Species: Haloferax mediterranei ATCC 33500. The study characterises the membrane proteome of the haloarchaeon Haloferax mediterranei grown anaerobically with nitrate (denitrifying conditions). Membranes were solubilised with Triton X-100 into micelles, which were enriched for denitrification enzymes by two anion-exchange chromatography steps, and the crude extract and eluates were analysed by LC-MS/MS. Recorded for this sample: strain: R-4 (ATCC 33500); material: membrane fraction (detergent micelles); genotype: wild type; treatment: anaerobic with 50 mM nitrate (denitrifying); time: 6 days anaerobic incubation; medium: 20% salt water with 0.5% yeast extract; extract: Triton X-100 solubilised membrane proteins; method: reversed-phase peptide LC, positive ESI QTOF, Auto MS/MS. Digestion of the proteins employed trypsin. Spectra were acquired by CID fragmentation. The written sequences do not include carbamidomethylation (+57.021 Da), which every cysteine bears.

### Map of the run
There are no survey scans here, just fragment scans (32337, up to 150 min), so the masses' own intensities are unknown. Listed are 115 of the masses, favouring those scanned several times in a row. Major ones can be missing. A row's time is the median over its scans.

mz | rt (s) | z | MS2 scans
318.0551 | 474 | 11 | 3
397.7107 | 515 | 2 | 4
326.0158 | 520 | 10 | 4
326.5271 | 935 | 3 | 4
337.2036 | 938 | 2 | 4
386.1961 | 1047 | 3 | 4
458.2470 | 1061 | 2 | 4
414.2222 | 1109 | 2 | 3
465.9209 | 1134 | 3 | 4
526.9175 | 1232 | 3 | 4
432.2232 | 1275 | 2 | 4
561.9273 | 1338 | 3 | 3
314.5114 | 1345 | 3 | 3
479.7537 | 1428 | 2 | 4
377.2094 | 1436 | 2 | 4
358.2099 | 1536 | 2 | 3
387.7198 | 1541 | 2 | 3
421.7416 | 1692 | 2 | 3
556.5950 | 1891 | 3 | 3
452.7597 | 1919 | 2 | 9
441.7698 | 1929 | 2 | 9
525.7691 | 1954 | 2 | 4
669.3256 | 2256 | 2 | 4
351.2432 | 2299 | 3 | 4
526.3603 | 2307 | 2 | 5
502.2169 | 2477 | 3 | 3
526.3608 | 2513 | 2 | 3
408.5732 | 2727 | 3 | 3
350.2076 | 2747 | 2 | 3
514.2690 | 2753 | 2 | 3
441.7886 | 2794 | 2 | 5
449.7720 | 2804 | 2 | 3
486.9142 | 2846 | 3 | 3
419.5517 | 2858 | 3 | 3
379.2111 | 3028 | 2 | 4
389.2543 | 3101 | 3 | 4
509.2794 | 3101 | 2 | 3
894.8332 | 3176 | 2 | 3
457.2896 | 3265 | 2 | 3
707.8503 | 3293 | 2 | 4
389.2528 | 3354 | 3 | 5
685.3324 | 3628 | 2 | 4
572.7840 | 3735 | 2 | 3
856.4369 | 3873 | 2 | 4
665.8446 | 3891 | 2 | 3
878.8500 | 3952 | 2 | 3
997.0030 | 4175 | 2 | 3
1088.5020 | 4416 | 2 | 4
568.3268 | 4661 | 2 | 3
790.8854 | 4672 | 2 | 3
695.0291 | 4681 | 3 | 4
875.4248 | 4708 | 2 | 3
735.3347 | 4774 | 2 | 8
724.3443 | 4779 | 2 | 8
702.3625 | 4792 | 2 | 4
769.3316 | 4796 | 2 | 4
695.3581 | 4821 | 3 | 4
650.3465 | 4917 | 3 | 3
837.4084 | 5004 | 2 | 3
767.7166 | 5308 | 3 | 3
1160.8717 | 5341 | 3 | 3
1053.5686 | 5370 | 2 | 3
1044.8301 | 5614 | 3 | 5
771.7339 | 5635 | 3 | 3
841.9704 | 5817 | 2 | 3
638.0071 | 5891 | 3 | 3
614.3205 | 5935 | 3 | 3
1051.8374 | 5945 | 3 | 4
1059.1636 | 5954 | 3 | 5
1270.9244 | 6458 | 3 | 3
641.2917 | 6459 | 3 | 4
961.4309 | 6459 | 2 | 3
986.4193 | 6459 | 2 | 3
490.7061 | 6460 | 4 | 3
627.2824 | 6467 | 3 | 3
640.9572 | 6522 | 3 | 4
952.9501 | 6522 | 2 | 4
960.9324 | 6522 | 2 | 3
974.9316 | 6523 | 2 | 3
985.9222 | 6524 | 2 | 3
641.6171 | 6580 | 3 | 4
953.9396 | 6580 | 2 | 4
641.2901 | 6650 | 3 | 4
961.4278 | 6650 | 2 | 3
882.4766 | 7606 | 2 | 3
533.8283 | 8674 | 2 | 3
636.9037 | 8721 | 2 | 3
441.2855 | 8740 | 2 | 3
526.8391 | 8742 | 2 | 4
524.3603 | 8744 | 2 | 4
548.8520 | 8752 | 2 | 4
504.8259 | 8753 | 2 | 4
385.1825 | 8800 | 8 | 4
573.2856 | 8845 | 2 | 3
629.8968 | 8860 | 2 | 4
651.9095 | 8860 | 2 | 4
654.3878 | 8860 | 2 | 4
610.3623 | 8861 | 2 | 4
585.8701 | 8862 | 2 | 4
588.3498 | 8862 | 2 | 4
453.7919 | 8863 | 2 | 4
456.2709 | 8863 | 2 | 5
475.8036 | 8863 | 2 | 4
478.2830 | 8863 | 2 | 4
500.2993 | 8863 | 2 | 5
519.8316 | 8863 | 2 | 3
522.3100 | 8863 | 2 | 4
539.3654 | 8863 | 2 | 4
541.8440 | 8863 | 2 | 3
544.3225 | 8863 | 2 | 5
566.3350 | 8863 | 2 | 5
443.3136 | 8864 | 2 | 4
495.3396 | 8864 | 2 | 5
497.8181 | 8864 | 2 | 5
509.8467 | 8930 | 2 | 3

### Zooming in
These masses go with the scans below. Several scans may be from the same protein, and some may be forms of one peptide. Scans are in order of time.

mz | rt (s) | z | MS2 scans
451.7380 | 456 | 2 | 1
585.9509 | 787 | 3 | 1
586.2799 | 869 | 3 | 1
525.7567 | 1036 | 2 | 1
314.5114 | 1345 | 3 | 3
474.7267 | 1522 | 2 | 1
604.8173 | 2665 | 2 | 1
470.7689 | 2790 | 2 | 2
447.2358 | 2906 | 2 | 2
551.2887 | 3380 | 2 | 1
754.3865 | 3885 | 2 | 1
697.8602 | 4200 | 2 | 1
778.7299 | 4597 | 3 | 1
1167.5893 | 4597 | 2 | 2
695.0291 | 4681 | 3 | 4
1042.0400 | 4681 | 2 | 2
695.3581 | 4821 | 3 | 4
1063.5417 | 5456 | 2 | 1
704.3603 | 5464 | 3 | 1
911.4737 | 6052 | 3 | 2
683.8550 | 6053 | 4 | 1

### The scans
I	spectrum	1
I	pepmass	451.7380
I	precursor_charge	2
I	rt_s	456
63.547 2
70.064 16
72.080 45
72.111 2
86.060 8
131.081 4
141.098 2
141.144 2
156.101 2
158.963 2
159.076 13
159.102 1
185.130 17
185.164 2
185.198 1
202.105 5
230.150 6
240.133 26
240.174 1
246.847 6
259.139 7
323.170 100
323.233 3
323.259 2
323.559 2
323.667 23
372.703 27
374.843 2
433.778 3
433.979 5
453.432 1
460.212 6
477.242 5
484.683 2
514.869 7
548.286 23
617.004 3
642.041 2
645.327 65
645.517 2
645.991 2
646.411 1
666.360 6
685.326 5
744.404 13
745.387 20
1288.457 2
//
ID: GTVPANSTR (98%)
Source protein: Serine protease (HFX_6076, I3RAE3)
Interpreted peaks:
- 70.064: immonium P
- 72.080: immonium V
- 131.081: a_2
- 159.076: b_2
- 230.150: a_3
- 240.133: b_3-18
- 259.139: y_2-17
- 323.170: y_6^2+
- 372.703: y_7^2+
- 460.212: y_4-17
- 477.242: y_4
- 548.286: y_5
- 645.327: y_6
- 744.404: y_7

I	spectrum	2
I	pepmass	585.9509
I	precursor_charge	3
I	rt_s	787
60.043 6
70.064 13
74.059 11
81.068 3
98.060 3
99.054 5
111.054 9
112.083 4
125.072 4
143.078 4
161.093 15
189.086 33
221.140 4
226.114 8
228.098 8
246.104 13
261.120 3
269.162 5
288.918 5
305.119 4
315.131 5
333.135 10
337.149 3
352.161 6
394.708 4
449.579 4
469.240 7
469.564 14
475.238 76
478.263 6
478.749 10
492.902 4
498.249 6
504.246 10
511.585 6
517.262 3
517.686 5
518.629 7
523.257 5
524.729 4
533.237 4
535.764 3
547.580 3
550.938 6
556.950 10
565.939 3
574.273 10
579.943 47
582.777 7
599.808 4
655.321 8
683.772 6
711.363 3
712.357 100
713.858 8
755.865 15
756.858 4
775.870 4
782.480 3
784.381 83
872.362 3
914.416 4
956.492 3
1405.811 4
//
ID: STGSPQQDAPGRPSSQR (90%)
Source protein: Serine protease (HFX_6076, I3RAE3)
Interpreted peaks:
- 70.064: immonium P
- 74.059: immonium T
- 161.093: a_2
- 189.086: b_2
- 228.098: b_3-18
- 246.104: b_3
- 315.131: b_4-18
- 333.135: b_4
- 469.240: y_9-18^2+
- 478.263: y_9^2+
- 504.246: y_14^3+
- 523.257: y_15^3+
- 535.764: y_10^2+
- 579.943: p-18^3+
- 582.777: b_12-18^2+
- 599.808: y_11^2+
- 655.321: y_12-17^2+
- 712.357: y_13^2+
- 755.865: y_14^2+
- 775.870: y_15-17^2+
- 784.381: y_15^2+
- 872.362: b_9

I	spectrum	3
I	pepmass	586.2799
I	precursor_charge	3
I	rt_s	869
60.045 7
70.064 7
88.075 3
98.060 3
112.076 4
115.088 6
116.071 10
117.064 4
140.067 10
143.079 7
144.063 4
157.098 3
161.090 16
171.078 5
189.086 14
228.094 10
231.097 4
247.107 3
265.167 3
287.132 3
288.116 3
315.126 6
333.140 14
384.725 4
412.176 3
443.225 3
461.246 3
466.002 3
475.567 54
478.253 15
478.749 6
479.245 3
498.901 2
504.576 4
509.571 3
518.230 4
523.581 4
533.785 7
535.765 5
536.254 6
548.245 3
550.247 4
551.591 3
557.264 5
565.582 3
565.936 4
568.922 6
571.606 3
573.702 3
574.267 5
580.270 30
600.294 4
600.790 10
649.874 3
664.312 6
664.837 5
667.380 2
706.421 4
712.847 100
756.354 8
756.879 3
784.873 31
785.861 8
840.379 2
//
Compared with scan 2, the neutral mass is about 0.99 Da heavier. The peaks in common include that scan's b_2 and b_4. Shifted by that mass, divided by the ion's charge: that scan's y_9^2+ to 478.749, y_10^2+ to 536.254, y_11^2+ to 600.294, y_13^2+ to 712.847, y_14^2+ to 756.354.
ID: STGSPQQDAPGRPSSQ(deam)R (80%) or STGSPQQ(deam)DAPGRPSSQR (10%)
Too few site-determining ions to place the modification firmly.
Source protein: Serine protease (HFX_6076, I3RAE3)
Interpreted peaks, taking the likeliest candidate:
- 60.045: a_1
- 70.064: immonium P
- 161.090: a_2
- 171.078: b_2-18
- 189.086: b_2
- 228.094: b_3-18
- 287.132: y_2-17
- 315.126: b_4-18
- 333.140: b_4
- 412.176: b_5-18
- 443.225: y_8^2+
- 478.749: y_9^2+
- 504.576: y_14^3+
- 523.581: y_15^3+
- 536.254: y_10^2+
- 557.264: y_5-18
- 580.270: p-18^3+
- 600.294: y_11^2+
- 664.312: y_12^2+
- 712.847: y_13^2+
- 756.354: y_14^2+
- 784.873: y_15^2+

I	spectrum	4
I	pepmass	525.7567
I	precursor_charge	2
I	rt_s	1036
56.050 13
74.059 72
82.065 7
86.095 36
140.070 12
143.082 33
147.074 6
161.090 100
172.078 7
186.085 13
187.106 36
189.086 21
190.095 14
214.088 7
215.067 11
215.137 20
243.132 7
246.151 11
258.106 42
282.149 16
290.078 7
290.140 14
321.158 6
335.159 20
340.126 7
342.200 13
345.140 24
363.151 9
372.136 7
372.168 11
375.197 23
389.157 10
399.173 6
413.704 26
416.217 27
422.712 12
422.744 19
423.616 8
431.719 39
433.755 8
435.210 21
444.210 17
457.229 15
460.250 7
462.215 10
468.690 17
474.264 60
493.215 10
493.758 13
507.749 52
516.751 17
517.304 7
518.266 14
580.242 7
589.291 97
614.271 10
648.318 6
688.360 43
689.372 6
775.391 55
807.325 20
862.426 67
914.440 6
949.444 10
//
ID: TSSSVDVEAR (99%)
Source protein: Serine protease (HFX_6076, I3RAE3)
Interpreted peaks:
- 74.059: a_1
- 161.090: a_2
- 187.106: int(SV)
- 189.086: b_2
- 246.151: y_2
- 258.106: b_3-18
- 345.140: b_4-18
- 363.151: b_4
- 375.197: y_3
- 422.712: y_8-18^2+
- 431.719: y_8^2+
- 444.210: b_5-18
- 462.215: b_5
- 474.264: y_4
- 516.751: p-18^2+
- 589.291: y_5
- 688.360: y_6
- 775.391: y_7
- 862.426: y_8
- 949.444: y_9

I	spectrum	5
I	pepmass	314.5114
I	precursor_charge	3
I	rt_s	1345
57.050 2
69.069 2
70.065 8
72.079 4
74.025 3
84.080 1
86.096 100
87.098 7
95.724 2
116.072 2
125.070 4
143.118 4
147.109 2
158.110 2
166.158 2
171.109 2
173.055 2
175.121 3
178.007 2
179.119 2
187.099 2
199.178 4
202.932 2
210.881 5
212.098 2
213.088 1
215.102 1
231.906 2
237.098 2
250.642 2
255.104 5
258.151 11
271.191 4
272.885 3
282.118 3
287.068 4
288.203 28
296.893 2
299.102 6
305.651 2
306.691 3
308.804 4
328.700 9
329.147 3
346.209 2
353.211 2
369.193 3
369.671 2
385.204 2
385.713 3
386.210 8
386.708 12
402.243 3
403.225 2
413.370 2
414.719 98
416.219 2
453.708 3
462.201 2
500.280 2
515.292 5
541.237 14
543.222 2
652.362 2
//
ID: IGN(deam)RPDLR (99%)
Source protein: Serine protease (HFX_6076, I3RAE3)
Interpreted peaks:
- 70.065: immonium P
- 86.096: immonium L/I
- 87.098: immonium L/I iso1
- 143.118: a_2
- 171.109: b_2
- 173.055: int(GN(deam))
- 175.121: y_1
- 213.088: int(PD)
- 250.642: y_4^2+
- 288.203: y_2
- 328.700: y_5^2+
- 386.210: y_6^2+
- 403.225: y_3
- 414.719: y_7^2+
- 500.280: y_4

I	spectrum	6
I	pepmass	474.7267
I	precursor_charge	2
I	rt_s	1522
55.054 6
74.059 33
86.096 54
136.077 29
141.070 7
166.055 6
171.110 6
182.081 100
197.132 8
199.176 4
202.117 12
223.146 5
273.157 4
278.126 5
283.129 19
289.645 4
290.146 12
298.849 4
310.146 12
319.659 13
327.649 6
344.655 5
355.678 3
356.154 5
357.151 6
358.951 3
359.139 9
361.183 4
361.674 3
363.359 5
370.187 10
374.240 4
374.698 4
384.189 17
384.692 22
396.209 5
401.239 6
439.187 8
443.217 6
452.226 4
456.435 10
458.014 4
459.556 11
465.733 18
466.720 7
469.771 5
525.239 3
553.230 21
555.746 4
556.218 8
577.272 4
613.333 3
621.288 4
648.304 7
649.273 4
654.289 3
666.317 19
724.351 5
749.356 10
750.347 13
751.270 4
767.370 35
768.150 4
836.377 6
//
ID: ATHENITY (95%)
Source protein: Serine protease (HFX_6076, I3RAE3)
Interpreted peaks:
- 74.059: immonium T
- 86.096: immonium L/I
- 136.077: immonium Y
- 182.081: y_1
- 283.129: y_2
- 310.146: b_3
- 384.189: b_7^2+
- 396.209: y_3
- 439.187: b_4
- 525.239: a_5
- 553.230: b_5
- 621.288: y_5-18
- 648.304: b_6-18
- 666.317: b_6
- 749.356: b_7-18
- 750.347: b_7-17
- 767.370: b_7

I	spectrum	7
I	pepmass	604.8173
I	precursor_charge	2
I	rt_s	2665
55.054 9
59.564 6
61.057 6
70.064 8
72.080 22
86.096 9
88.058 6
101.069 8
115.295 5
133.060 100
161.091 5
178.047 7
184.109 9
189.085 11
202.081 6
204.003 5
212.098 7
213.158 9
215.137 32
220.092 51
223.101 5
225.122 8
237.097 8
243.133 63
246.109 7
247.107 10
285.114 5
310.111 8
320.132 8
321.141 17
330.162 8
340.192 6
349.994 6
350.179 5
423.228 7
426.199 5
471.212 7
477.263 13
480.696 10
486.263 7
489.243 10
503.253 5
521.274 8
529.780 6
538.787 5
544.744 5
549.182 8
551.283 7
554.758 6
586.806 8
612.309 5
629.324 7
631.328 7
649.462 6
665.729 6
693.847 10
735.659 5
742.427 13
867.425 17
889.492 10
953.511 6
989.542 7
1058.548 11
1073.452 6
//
ID: ELVPHALQTSN (99%)
Source protein: Serine protease (HFX_6076, I3RAE3)
Interpreted peaks:
- 70.064: immonium P
- 72.080: immonium V
- 86.096: immonium L/I
- 133.060: y_1
- 161.091: int(TS-28)
- 189.085: int(TS)
- 202.081: y_2-18
- 213.158: int(LV)
- 215.137: a_2
- 220.092: y_2
- 225.122: b_2-18
- 243.133: b_2
- 321.141: y_3
- 486.263: b_9-18^2+
- 529.780: b_10-18^2+
- 538.787: b_10^2+
- 742.427: b_7-18
- 867.425: y_8
- 989.542: b_9
- 1058.548: b_10-18

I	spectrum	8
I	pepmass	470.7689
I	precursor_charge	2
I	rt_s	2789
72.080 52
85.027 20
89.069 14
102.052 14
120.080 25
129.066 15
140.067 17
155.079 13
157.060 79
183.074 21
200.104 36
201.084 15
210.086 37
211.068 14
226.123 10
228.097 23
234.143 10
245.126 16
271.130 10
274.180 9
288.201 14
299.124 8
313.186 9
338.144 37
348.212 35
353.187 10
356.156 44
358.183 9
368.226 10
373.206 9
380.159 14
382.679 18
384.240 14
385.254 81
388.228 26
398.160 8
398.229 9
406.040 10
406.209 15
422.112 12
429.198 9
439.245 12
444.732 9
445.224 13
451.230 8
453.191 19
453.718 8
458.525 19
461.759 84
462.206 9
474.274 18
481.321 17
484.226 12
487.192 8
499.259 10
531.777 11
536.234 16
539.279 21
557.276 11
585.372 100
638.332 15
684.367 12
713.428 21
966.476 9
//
ID: (fo)-QAQLSPLR (85%) or something unlisted (15%)
Source protein: Serine protease (HFX_6076, I3RAE3)
Interpreted peaks:
- 129.066: a_1
- 157.060: b_1
- 200.104: a_2
- 210.086: b_2-18
- 211.068: b_2-17
- 228.097: b_2
- 288.201: y_2
- 313.186: int(AQL)
- 338.144: b_3-18
- 348.212: y_6-18^2+
- 356.156: b_3
- 368.226: y_3-17
- 385.254: y_3
- 451.230: b_4-18
- 461.759: p-18^2+
- 585.372: y_5
- 713.428: y_6

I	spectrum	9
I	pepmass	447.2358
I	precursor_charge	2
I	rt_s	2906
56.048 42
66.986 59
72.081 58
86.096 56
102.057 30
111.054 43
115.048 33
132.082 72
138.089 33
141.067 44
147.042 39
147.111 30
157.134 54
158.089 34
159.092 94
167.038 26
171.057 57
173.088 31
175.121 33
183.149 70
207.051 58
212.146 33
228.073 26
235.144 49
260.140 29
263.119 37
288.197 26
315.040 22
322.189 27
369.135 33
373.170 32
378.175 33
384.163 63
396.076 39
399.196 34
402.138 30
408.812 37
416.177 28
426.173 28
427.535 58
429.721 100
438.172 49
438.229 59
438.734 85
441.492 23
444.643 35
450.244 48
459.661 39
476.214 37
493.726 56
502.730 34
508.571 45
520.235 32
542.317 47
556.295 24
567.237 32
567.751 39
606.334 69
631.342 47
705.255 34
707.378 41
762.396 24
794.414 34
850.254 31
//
ID: WTGVQFR (75%) or something unlisted (25%)
Source protein: Serine protease (HFX_6076, I3RAE3), if the peptide is right
Interpreted peaks:
- 72.081: immonium V
- 159.092: immonium W
- 175.121: y_1
- 260.140: a_2
- 322.189: y_2
- 438.229: p-18^2+
- 450.244: y_3
- 606.334: y_5
- 707.378: y_6

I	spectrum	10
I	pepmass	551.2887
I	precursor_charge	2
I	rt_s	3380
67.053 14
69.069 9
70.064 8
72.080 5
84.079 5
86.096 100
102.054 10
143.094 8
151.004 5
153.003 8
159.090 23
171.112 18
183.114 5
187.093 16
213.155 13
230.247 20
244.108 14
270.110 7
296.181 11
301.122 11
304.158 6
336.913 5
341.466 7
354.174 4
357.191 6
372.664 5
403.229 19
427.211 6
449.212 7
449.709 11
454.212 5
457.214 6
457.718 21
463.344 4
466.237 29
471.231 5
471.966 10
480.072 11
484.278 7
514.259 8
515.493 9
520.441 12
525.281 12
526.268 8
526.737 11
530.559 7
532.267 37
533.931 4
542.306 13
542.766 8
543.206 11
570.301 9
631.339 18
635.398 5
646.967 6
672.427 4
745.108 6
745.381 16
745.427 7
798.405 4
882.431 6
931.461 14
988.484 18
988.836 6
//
ID: IGWNVEVER (99%)
Source protein: Serine protease (HFX_6076, I3RAE3)
Interpreted peaks:
- 72.080: immonium V
- 86.096: immonium L/I
- 102.054: immonium E
- 159.090: immonium W
- 171.112: b_2
- 244.108: int(GW)
- 304.158: y_2
- 357.191: b_3
- 403.229: y_3
- 454.212: b_4-17
- 457.214: int(GWNV)
- 457.718: y_7-17^2+
- 466.237: y_7^2+
- 471.231: b_4
- 514.259: y_4-18
- 532.267: y_4
- 542.306: a_5
- 570.301: b_5
- 631.339: y_5
- 745.381: y_6
- 798.405: b_7
- 931.461: y_7
- 988.484: y_8

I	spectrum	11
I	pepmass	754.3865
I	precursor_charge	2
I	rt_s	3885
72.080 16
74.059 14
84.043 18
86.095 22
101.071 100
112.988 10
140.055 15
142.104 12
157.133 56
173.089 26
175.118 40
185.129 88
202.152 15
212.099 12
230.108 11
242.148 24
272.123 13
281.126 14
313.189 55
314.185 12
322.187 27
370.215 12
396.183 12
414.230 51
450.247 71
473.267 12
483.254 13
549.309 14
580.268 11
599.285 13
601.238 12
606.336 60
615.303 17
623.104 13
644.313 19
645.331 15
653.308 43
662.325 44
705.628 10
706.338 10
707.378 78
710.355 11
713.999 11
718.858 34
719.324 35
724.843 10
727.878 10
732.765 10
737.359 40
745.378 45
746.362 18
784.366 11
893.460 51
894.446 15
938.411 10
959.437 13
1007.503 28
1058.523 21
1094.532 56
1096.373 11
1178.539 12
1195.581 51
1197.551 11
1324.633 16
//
ID: ALQTSNWTGVQFR (99%)
Source protein: Serine protease (HFX_6076, I3RAE3)
Interpreted peaks:
- 72.080: immonium V
- 74.059: immonium T
- 84.043: immonium Q-17
- 86.095: immonium L/I
- 101.071: immonium Q
- 157.133: a_2
- 175.118: y_1
- 185.129: b_2
- 242.148: int(LQ)
- 313.189: b_3
- 322.187: y_2
- 414.230: b_4
- 450.247: y_3
- 483.254: b_5-18
- 549.309: y_4
- 606.336: y_5
- 615.303: b_6
- 653.308: y_11-18^2+
- 662.325: y_11^2+
- 707.378: y_6
- 710.355: y_12-17^2+
- 718.858: y_12^2+
- 745.378: p-18^2+
- 784.366: b_7-17
- 893.460: y_7
- 1007.503: y_8
- 1058.523: b_10
- 1094.532: y_9
- 1178.539: y_10-17
- 1195.581: y_10

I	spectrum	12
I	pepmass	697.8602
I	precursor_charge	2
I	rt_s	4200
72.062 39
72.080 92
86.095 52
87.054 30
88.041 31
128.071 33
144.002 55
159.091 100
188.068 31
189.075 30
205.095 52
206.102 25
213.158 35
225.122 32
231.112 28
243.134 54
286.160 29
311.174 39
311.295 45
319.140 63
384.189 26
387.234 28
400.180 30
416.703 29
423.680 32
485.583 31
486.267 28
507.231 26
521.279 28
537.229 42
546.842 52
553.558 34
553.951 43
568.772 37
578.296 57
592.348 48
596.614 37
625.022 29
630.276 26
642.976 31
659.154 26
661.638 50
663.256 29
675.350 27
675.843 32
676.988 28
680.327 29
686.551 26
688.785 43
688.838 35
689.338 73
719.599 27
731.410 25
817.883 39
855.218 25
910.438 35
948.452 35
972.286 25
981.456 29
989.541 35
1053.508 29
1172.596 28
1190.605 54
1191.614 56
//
Relative to scan 7, the neutral mass is about 186.09 Da heavier. Recurring here: scan 7's b_2 and b_9. Shifted by that mass: that scan's y_1 to 319.140 (y_2 here), y_8 to 1053.508 (y_9 here).
ID: ELVPHALQTSNW (55%) or something unlisted (45%)
Source protein: Serine protease (HFX_6076, I3RAE3), if the peptide is right
Interpreted peaks:
- 72.080: immonium V
- 86.095: immonium L/I
- 87.054: immonium N
- 159.091: immonium W
- 205.095: y_1
- 225.122: b_2-18
- 243.134: b_2
- 319.140: y_2
- 486.267: b_9-18^2+
- 689.338: p-17^2+
- 989.541: b_9
- 1053.508: y_9
- 1172.596: b_11-18
- 1190.605: b_11
- 1191.614: b_11 iso1

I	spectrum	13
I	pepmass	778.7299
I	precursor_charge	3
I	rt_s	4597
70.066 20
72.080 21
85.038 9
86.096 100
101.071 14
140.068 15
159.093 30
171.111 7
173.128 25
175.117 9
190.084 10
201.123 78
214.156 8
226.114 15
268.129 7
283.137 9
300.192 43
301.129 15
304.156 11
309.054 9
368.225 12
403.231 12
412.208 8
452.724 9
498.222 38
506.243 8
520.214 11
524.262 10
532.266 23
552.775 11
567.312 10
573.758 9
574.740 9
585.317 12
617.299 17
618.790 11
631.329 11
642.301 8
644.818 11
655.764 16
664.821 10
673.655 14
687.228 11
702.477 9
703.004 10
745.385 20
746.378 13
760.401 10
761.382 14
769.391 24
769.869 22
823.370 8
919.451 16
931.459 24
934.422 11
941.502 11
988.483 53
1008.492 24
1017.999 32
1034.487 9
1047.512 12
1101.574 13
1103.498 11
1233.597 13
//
Relative to scan 10, the neutral mass is about 1232.61 Da heavier. The peaks in common include that scan's y_2, y_3, y_4, y_5, y_6, y_7 and y_8.
ID: TVVPTSPDPGGPQIGWNVEVER (99%)
Source protein: Serine protease (HFX_6076, I3RAE3)
Interpreted peaks:
- 70.066: immonium P
- 72.080: immonium V
- 86.096: immonium L/I
- 101.071: immonium Q
- 159.093: immonium W
- 171.111: int(IG)
- 173.128: a_2
- 175.117: y_1
- 201.123: b_2
- 283.137: int(GPQ)
- 300.192: b_3
- 301.129: int(WN)
- 304.156: y_2
- 403.231: y_3
- 532.266: y_4
- 567.312: b_6-18
- 585.317: b_6
- 631.329: y_5
- 745.385: y_6
- 760.401: y_14-18^2+
- 769.391: y_14^2+
- 931.459: y_7
- 988.483: y_8
- 1008.492: b_11
- 1017.999: y_19^2+
- 1101.574: y_9
- 1233.597: b_13

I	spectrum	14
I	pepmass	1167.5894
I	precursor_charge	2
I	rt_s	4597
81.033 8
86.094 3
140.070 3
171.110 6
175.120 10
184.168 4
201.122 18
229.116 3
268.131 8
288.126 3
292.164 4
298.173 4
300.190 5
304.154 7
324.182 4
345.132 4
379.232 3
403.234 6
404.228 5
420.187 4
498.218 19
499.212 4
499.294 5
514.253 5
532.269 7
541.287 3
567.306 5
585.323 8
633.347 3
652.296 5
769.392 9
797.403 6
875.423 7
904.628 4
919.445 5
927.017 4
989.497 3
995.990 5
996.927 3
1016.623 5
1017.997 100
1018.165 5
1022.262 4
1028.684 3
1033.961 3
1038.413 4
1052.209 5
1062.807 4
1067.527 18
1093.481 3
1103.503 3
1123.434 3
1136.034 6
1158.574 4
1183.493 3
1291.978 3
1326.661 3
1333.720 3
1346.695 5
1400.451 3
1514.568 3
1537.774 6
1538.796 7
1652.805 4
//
Same neutral mass as scan 13, in a different charge state and at about the same time. Shared peaks include that scan's b_2, b_3, b_6, y_1, y_3, y_4, y_14^2+ and y_19^2+.
ID: TVVPTSPDPGGPQIGWNVEVER (90%)
Source protein: Serine protease (HFX_6076, I3RAE3)
Interpreted peaks:
- 86.094: immonium L/I
- 175.120: y_1
- 201.122: b_2
- 229.116: int(VE)
- 300.190: b_3
- 379.232: b_4-18
- 403.234: y_3
- 498.218: int(PTSPD)
- 514.253: y_4-18
- 532.269: y_4
- 567.306: b_6-18
- 585.323: b_6
- 769.392: y_14^2+
- 797.403: b_8
- 875.423: y_16^2+
- 1017.997: y_19^2+
- 1067.527: y_20^2+
- 1158.574: p-18^2+
- 1326.661: y_11
- 1346.695: b_14
- 1537.774: y_14
- 1652.805: y_15

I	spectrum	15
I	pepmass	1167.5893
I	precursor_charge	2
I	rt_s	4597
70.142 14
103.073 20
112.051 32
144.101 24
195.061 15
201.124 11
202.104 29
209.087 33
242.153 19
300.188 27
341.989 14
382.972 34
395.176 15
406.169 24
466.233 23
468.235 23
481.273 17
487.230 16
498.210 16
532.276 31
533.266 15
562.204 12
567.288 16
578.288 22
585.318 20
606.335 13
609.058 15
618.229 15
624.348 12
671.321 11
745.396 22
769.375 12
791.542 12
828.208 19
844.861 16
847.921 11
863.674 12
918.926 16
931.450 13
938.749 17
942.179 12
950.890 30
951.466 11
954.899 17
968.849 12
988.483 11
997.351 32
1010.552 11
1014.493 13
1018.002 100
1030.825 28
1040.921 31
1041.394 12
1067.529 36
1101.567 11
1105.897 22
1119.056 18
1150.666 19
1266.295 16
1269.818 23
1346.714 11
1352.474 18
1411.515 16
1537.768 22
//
Same precursor as scan 14 and at about the same time. The peaks in common include that scan's b_2, b_3, b_6, b_14, y_4, y_14, y_19^2+ and y_20^2+.
ID: TVVPTSPDPGGPQIGWNVEVER (90%)
Source protein: Serine protease (HFX_6076, I3RAE3)
Interpreted peaks:
- 201.124: b_2
- 300.188: b_3
- 532.276: y_4
- 585.318: b_6
- 745.396: y_6
- 931.450: y_7
- 951.466: b_10
- 988.483: y_8
- 1018.002: y_19^2+
- 1067.529: y_20^2+
- 1101.567: y_9
- 1346.714: b_14
- 1537.768: y_14

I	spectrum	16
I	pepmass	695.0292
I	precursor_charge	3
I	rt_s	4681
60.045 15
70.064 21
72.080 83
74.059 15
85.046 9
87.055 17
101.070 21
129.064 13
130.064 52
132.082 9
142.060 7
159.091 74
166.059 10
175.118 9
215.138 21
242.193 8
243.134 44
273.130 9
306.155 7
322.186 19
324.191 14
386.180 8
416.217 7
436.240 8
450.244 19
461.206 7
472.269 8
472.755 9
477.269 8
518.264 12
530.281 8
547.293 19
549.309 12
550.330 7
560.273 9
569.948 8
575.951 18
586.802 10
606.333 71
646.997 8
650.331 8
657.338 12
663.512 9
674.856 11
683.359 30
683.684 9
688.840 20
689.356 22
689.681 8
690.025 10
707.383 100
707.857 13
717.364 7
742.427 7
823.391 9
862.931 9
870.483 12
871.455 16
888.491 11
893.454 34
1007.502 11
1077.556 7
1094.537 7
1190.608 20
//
Relative to scan 11, the neutral mass is about 575.31 Da heavier. Recurring here: that scan's y_2, y_3, y_4, y_5, y_6, y_7, y_8 and y_9. Shifted by that mass: scan 11's b_3 to 888.491 (b_8 here), b_6 to 1190.608 (b_11 here).
ID: ELVPHALQTSNWTGVQFR (99%)
Source protein: Serine protease (HFX_6076, I3RAE3)
Interpreted peaks:
- 60.045: immonium S
- 70.064: immonium P
- 72.080: immonium V
- 74.059: immonium T
- 87.055: immonium N
- 101.070: immonium Q
- 159.091: immonium W
- 175.118: y_1
- 215.138: a_2
- 243.134: b_2
- 306.155: int(PHA)
- 322.186: y_2
- 324.191: b_3-18
- 436.240: b_8-17^2+
- 450.244: y_3
- 530.281: b_10-17^2+
- 547.293: int(PHALQ)
- 549.309: y_4
- 586.802: b_11-18^2+
- 606.333: y_5
- 688.840: b_12^2+
- 689.356: p-17^3+
- 707.383: y_6
- 742.427: b_7-18
- 862.931: y_15-17^2+
- 870.483: b_8-18
- 888.491: b_8
- 893.454: y_7
- 1007.502: y_8
- 1094.537: y_9
- 1190.608: b_11

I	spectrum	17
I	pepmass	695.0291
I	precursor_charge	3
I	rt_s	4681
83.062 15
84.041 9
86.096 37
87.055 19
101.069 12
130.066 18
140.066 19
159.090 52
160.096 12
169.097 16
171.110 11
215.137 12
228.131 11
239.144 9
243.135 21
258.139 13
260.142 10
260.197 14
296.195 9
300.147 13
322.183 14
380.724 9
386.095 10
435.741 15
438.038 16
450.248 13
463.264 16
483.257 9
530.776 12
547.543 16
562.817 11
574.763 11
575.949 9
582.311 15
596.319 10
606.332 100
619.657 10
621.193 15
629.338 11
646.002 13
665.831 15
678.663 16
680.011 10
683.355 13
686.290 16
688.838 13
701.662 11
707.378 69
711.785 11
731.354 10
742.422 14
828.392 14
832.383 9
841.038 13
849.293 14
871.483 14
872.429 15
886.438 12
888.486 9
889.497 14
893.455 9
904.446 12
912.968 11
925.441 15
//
The same precursor as scan 16 and at about the same time. The peaks in common include that scan's b_2, b_8, b_12^2+, y_2, y_3, y_5, y_6 and y_7.
ID: ELVPHALQTSNWTGVQFR (90%)
Source protein: Serine protease (HFX_6076, I3RAE3)
Interpreted peaks:
- 86.096: immonium L/I
- 87.055: immonium N
- 101.069: immonium Q
- 159.090: immonium W
- 215.137: a_2
- 228.131: int(VQ)
- 243.135: b_2
- 322.183: y_2
- 380.724: b_7^2+
- 435.741: b_8-18^2+
- 450.248: y_3
- 606.332: y_5
- 629.338: b_6-18
- 688.838: b_12^2+
- 707.378: y_6
- 742.422: b_7-18
- 871.483: b_8-17
- 872.429: b_16-18^2+
- 888.486: b_8
- 893.455: y_7

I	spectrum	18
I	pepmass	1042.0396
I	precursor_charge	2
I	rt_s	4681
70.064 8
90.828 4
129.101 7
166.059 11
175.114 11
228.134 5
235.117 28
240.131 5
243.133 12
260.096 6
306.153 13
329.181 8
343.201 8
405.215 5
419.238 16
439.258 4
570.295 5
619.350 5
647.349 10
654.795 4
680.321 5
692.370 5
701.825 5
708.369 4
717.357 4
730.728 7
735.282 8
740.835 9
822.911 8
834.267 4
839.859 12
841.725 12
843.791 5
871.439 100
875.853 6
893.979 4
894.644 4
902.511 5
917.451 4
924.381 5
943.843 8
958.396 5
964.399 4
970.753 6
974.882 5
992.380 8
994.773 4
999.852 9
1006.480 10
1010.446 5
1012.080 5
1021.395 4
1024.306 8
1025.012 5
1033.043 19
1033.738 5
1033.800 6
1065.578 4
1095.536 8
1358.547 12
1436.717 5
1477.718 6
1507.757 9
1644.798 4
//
ID: ELVPHALQTSNWTGVQFR (90%)
Source protein: Serine protease (HFX_6076, I3RAE3)
Interpreted peaks:
- 70.064: immonium P
- 243.133: b_2
- 306.153: int(PHA)
- 419.238: int(PHAL)
- 439.258: b_4
- 619.350: a_6
- 647.349: b_6
- 822.911: y_14^2+
- 871.439: y_15^2+
- 1033.043: p-18^2+
- 1436.717: y_12
- 1477.718: b_13
- 1507.757: y_13
- 1644.798: y_14

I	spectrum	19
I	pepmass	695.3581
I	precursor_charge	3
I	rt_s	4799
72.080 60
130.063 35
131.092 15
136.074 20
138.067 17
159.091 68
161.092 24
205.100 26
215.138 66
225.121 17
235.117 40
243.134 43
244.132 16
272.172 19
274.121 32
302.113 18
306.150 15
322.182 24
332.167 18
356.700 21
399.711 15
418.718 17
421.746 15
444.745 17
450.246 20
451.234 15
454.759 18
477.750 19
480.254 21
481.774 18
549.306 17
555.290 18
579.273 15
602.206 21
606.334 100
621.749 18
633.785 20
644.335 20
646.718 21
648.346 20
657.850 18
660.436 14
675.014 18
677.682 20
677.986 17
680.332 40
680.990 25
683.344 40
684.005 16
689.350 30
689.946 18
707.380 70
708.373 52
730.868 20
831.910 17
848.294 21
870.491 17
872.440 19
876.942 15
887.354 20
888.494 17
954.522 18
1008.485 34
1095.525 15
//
Compared with scan 16, the neutral mass is about 0.99 Da heavier. The peaks in common include that scan's b_2, b_8, y_2, y_3, y_4, y_5 and y_6. Moved by the same mass: scan 16's y_8 to 1008.485, y_9 to 1095.525.
ID: ELVPHALQTSN(deam)WTGVQFR (95%)
Source protein: Serine protease (HFX_6076, I3RAE3)
Interpreted peaks:
- 72.080: immonium V
- 159.091: immonium W
- 215.138: a_2
- 225.121: b_2-18
- 235.117: int(PH)
- 243.134: b_2
- 302.113: int(N(deam)W)
- 322.182: y_2
- 444.745: b_8^2+
- 450.246: y_3
- 549.306: y_4
- 606.334: y_5
- 648.346: int(PHALQT)
- 680.332: b_12-18^2+
- 689.350: b_12^2+
- 707.380: y_6
- 730.868: b_13-18^2+
- 870.491: b_8-18
- 888.494: b_8
- 1008.485: y_8
- 1095.525: y_9

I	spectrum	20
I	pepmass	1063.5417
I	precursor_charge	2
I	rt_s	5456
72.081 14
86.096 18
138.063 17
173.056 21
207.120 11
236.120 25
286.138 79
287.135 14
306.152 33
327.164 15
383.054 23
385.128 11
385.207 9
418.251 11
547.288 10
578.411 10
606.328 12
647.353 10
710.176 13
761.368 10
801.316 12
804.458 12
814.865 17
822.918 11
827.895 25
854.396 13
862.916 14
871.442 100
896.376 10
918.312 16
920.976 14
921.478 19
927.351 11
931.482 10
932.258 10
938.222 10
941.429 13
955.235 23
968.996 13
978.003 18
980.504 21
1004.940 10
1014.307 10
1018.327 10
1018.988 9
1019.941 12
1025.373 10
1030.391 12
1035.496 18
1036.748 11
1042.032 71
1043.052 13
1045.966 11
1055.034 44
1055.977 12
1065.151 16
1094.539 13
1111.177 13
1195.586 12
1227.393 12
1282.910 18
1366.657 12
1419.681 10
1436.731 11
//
Compared with scan 16, this peptide measures about 43.00 Da heavier. Recurring here: that scan's y_5 and y_9. Moved by the same mass: that scan's b_2 to 286.138.
ID: (carb)-ELVPHALQTSNWTGVQFR (85%) or something unlisted (15%)
Source protein: Serine protease (HFX_6076, I3RAE3)
Interpreted peaks:
- 72.081: immonium V
- 86.096: immonium L/I
- 173.056: b_1
- 286.138: b_2
- 385.207: b_3
- 606.328: y_5
- 822.918: y_14^2+
- 862.916: y_15-17^2+
- 871.442: y_15^2+
- 920.976: y_16^2+
- 921.478: y_16^2+ iso1
- 968.996: y_17-17^2+
- 1055.034: p-17^2+
- 1094.539: y_9
- 1195.586: y_10
- 1419.681: b_12
- 1436.731: y_12

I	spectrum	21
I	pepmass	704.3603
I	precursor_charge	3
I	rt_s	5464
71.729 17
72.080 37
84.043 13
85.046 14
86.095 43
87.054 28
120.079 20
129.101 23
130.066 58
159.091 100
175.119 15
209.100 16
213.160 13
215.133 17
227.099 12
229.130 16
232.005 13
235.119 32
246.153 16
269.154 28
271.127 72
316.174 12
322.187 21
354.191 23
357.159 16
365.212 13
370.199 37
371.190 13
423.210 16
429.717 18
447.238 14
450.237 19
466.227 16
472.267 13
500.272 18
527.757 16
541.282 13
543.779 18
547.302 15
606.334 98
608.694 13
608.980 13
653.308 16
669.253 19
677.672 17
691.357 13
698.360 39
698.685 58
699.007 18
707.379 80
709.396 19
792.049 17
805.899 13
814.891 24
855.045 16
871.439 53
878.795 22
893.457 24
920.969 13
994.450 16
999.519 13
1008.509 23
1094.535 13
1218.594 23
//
ID: (fo)-ELVPHALQTSNWTGVQFR (40%) or something unlisted (60%)
Source protein: Serine protease (HFX_6076, I3RAE3), if the peptide is right
Interpreted peaks:
- 72.080: immonium V
- 84.043: immonium E-18
- 86.095: immonium L/I
- 87.054: immonium N
- 120.079: immonium F
- 159.091: immonium W
- 175.119: y_1
- 213.160: int(LV)
- 235.119: int(PH)
- 271.127: b_2
- 322.187: y_2
- 354.191: y_6^2+
- 370.199: b_3
- 447.238: y_7^2+
- 450.237: b_8-17^2+
- 500.272: b_9-18^2+
- 543.779: b_10-18^2+
- 606.334: y_5
- 653.308: y_11-18^2+
- 698.360: p-18^3+
- 698.685: p-17^3+
- 707.379: y_6
- 871.439: y_15^2+
- 893.457: y_7
- 920.969: y_16^2+
- 999.519: b_9-18
- 1094.535: y_9
- 1218.594: b_11

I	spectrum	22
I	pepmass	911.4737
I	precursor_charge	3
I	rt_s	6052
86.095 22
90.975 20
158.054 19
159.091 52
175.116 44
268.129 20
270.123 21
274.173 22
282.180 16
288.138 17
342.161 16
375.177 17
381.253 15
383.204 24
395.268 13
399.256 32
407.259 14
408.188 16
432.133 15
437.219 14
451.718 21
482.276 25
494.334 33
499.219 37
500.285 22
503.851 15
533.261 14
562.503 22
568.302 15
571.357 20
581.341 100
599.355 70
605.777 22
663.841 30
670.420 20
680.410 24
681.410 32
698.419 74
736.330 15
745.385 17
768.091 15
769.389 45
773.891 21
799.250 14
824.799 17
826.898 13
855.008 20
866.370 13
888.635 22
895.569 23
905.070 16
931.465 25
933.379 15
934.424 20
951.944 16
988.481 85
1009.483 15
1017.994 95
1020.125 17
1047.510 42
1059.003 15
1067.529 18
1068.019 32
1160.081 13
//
Against scan 13, the neutral mass is about 398.23 Da heavier. Shared peaks include scan 13's y_1, y_6, y_7, y_8, y_14^2+ and y_19^2+. Shifted by that mass: scan 13's b_2 to 599.355 (b_5 here), b_3 to 698.419 (b_6 here).
ID: VLWTVVPTSPDPGGPQIGWNVEVER (90%)
Source protein: Serine protease (HFX_6076, I3RAE3)
Interpreted peaks:
- 86.095: immonium L/I
- 159.091: immonium W
- 175.116: y_1
- 482.276: b_4-18
- 500.285: b_4
- 571.357: a_5
- 581.341: b_5-18
- 599.355: b_5
- 663.841: y_11^2+
- 680.410: b_6-18
- 698.419: b_6
- 745.385: y_6
- 769.389: y_14^2+
- 826.898: y_15^2+
- 931.465: y_7
- 988.481: y_8
- 1009.483: y_19-17^2+
- 1017.994: y_19^2+
- 1067.529: y_20^2+

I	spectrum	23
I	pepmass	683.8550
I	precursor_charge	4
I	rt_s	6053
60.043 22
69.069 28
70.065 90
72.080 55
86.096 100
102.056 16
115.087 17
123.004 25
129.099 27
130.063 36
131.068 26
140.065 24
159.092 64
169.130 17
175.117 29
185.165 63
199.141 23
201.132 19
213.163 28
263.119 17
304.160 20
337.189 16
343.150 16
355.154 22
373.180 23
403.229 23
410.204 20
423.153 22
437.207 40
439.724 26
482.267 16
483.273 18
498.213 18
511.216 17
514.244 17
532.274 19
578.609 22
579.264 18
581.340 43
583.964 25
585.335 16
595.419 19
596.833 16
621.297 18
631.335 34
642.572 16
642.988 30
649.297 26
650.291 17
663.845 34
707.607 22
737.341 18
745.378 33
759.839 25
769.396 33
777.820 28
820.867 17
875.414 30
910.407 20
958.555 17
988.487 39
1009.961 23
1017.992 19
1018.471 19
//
The same neutral mass as scan 22, at another charge and at about the same time. The peaks in common include that scan's y_1, y_6, y_8, y_11^2+, y_14^2+ and y_19^2+.
ID: VLWTVVPTSPDPGGPQIGWNVEVER (99%)
Source protein: Serine protease (HFX_6076, I3RAE3)
Interpreted peaks:
- 60.043: immonium S
- 70.065: immonium P
- 72.080: immonium V
- 86.096: immonium L/I
- 102.056: immonium E
- 159.092: immonium W
- 175.117: y_1
- 185.165: a_2
- 213.163: b_2
- 304.160: y_2
- 403.229: y_3
- 482.267: b_4-18
- 532.274: y_4
- 581.340: b_5-18
- 631.335: y_5
- 663.845: y_11^2+
- 745.378: y_6
- 769.396: y_14^2+
- 875.414: y_16^2+
- 988.487: y_8
- 1017.992: y_19^2+

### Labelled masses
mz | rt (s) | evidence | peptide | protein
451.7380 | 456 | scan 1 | GTVPANSTR | Serine protease (I3RAE3)
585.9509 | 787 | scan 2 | STGSPQQDAPGRPSSQR | Serine protease (I3RAE3)
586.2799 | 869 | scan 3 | STGSPQQDAPGRPSSQ(deam)R (site uncertain) | Serine protease (I3RAE3)
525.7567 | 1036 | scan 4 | TSSSVDVEAR | Serine protease (I3RAE3)
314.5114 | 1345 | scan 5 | IGN(deam)RPDLR | Serine protease (I3RAE3)
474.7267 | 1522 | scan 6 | ATHENITY | Serine protease (I3RAE3)
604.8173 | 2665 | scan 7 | ELVPHALQTSN | Serine protease (I3RAE3)
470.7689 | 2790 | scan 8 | (fo)-QAQLSPLR | Serine protease (I3RAE3)
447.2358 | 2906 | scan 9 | WTGVQFR (uncertain) | Serine protease (I3RAE3), if the peptide is right
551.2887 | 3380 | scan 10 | IGWNVEVER | Serine protease (I3RAE3)
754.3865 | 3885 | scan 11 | ALQTSNWTGVQFR | Serine protease (I3RAE3)
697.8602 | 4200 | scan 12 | ELVPHALQTSNW (uncertain) | Serine protease (I3RAE3), if the peptide is right
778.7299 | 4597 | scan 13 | TVVPTSPDPGGPQIGWNVEVER | Serine protease (I3RAE3)
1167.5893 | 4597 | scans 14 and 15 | TVVPTSPDPGGPQIGWNVEVER | Serine protease (I3RAE3)
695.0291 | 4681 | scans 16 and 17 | ELVPHALQTSNWTGVQFR | Serine protease (I3RAE3)
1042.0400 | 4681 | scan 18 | ELVPHALQTSNWTGVQFR | Serine protease (I3RAE3)
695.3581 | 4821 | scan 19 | ELVPHALQTSN(deam)WTGVQFR | Serine protease (I3RAE3)
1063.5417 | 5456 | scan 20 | (carb)-ELVPHALQTSNWTGVQFR | Serine protease (I3RAE3)
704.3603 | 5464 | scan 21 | (fo)-ELVPHALQTSNWTGVQFR (only a guess) | Serine protease (I3RAE3), if the peptide is right
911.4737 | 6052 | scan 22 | VLWTVVPTSPDPGGPQIGWNVEVER | Serine protease (I3RAE3)
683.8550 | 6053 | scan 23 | VLWTVVPTSPDPGGPQIGWNVEVER | Serine protease (I3RAE3)

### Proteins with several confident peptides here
- Scans 1, 2, 3, 4, 5, 6, 7, 8, 10, 11, 13, 14, 15, 16, 17, 18, 19, 20, 22 and 23: 12 peptides of Serine protease (HFX_6076, I3RAE3). These scans cover residues 442-449, 456-507, 520-552 and 560-569 of its 576 residues. Scans 9, 12 and 21 may belong here too.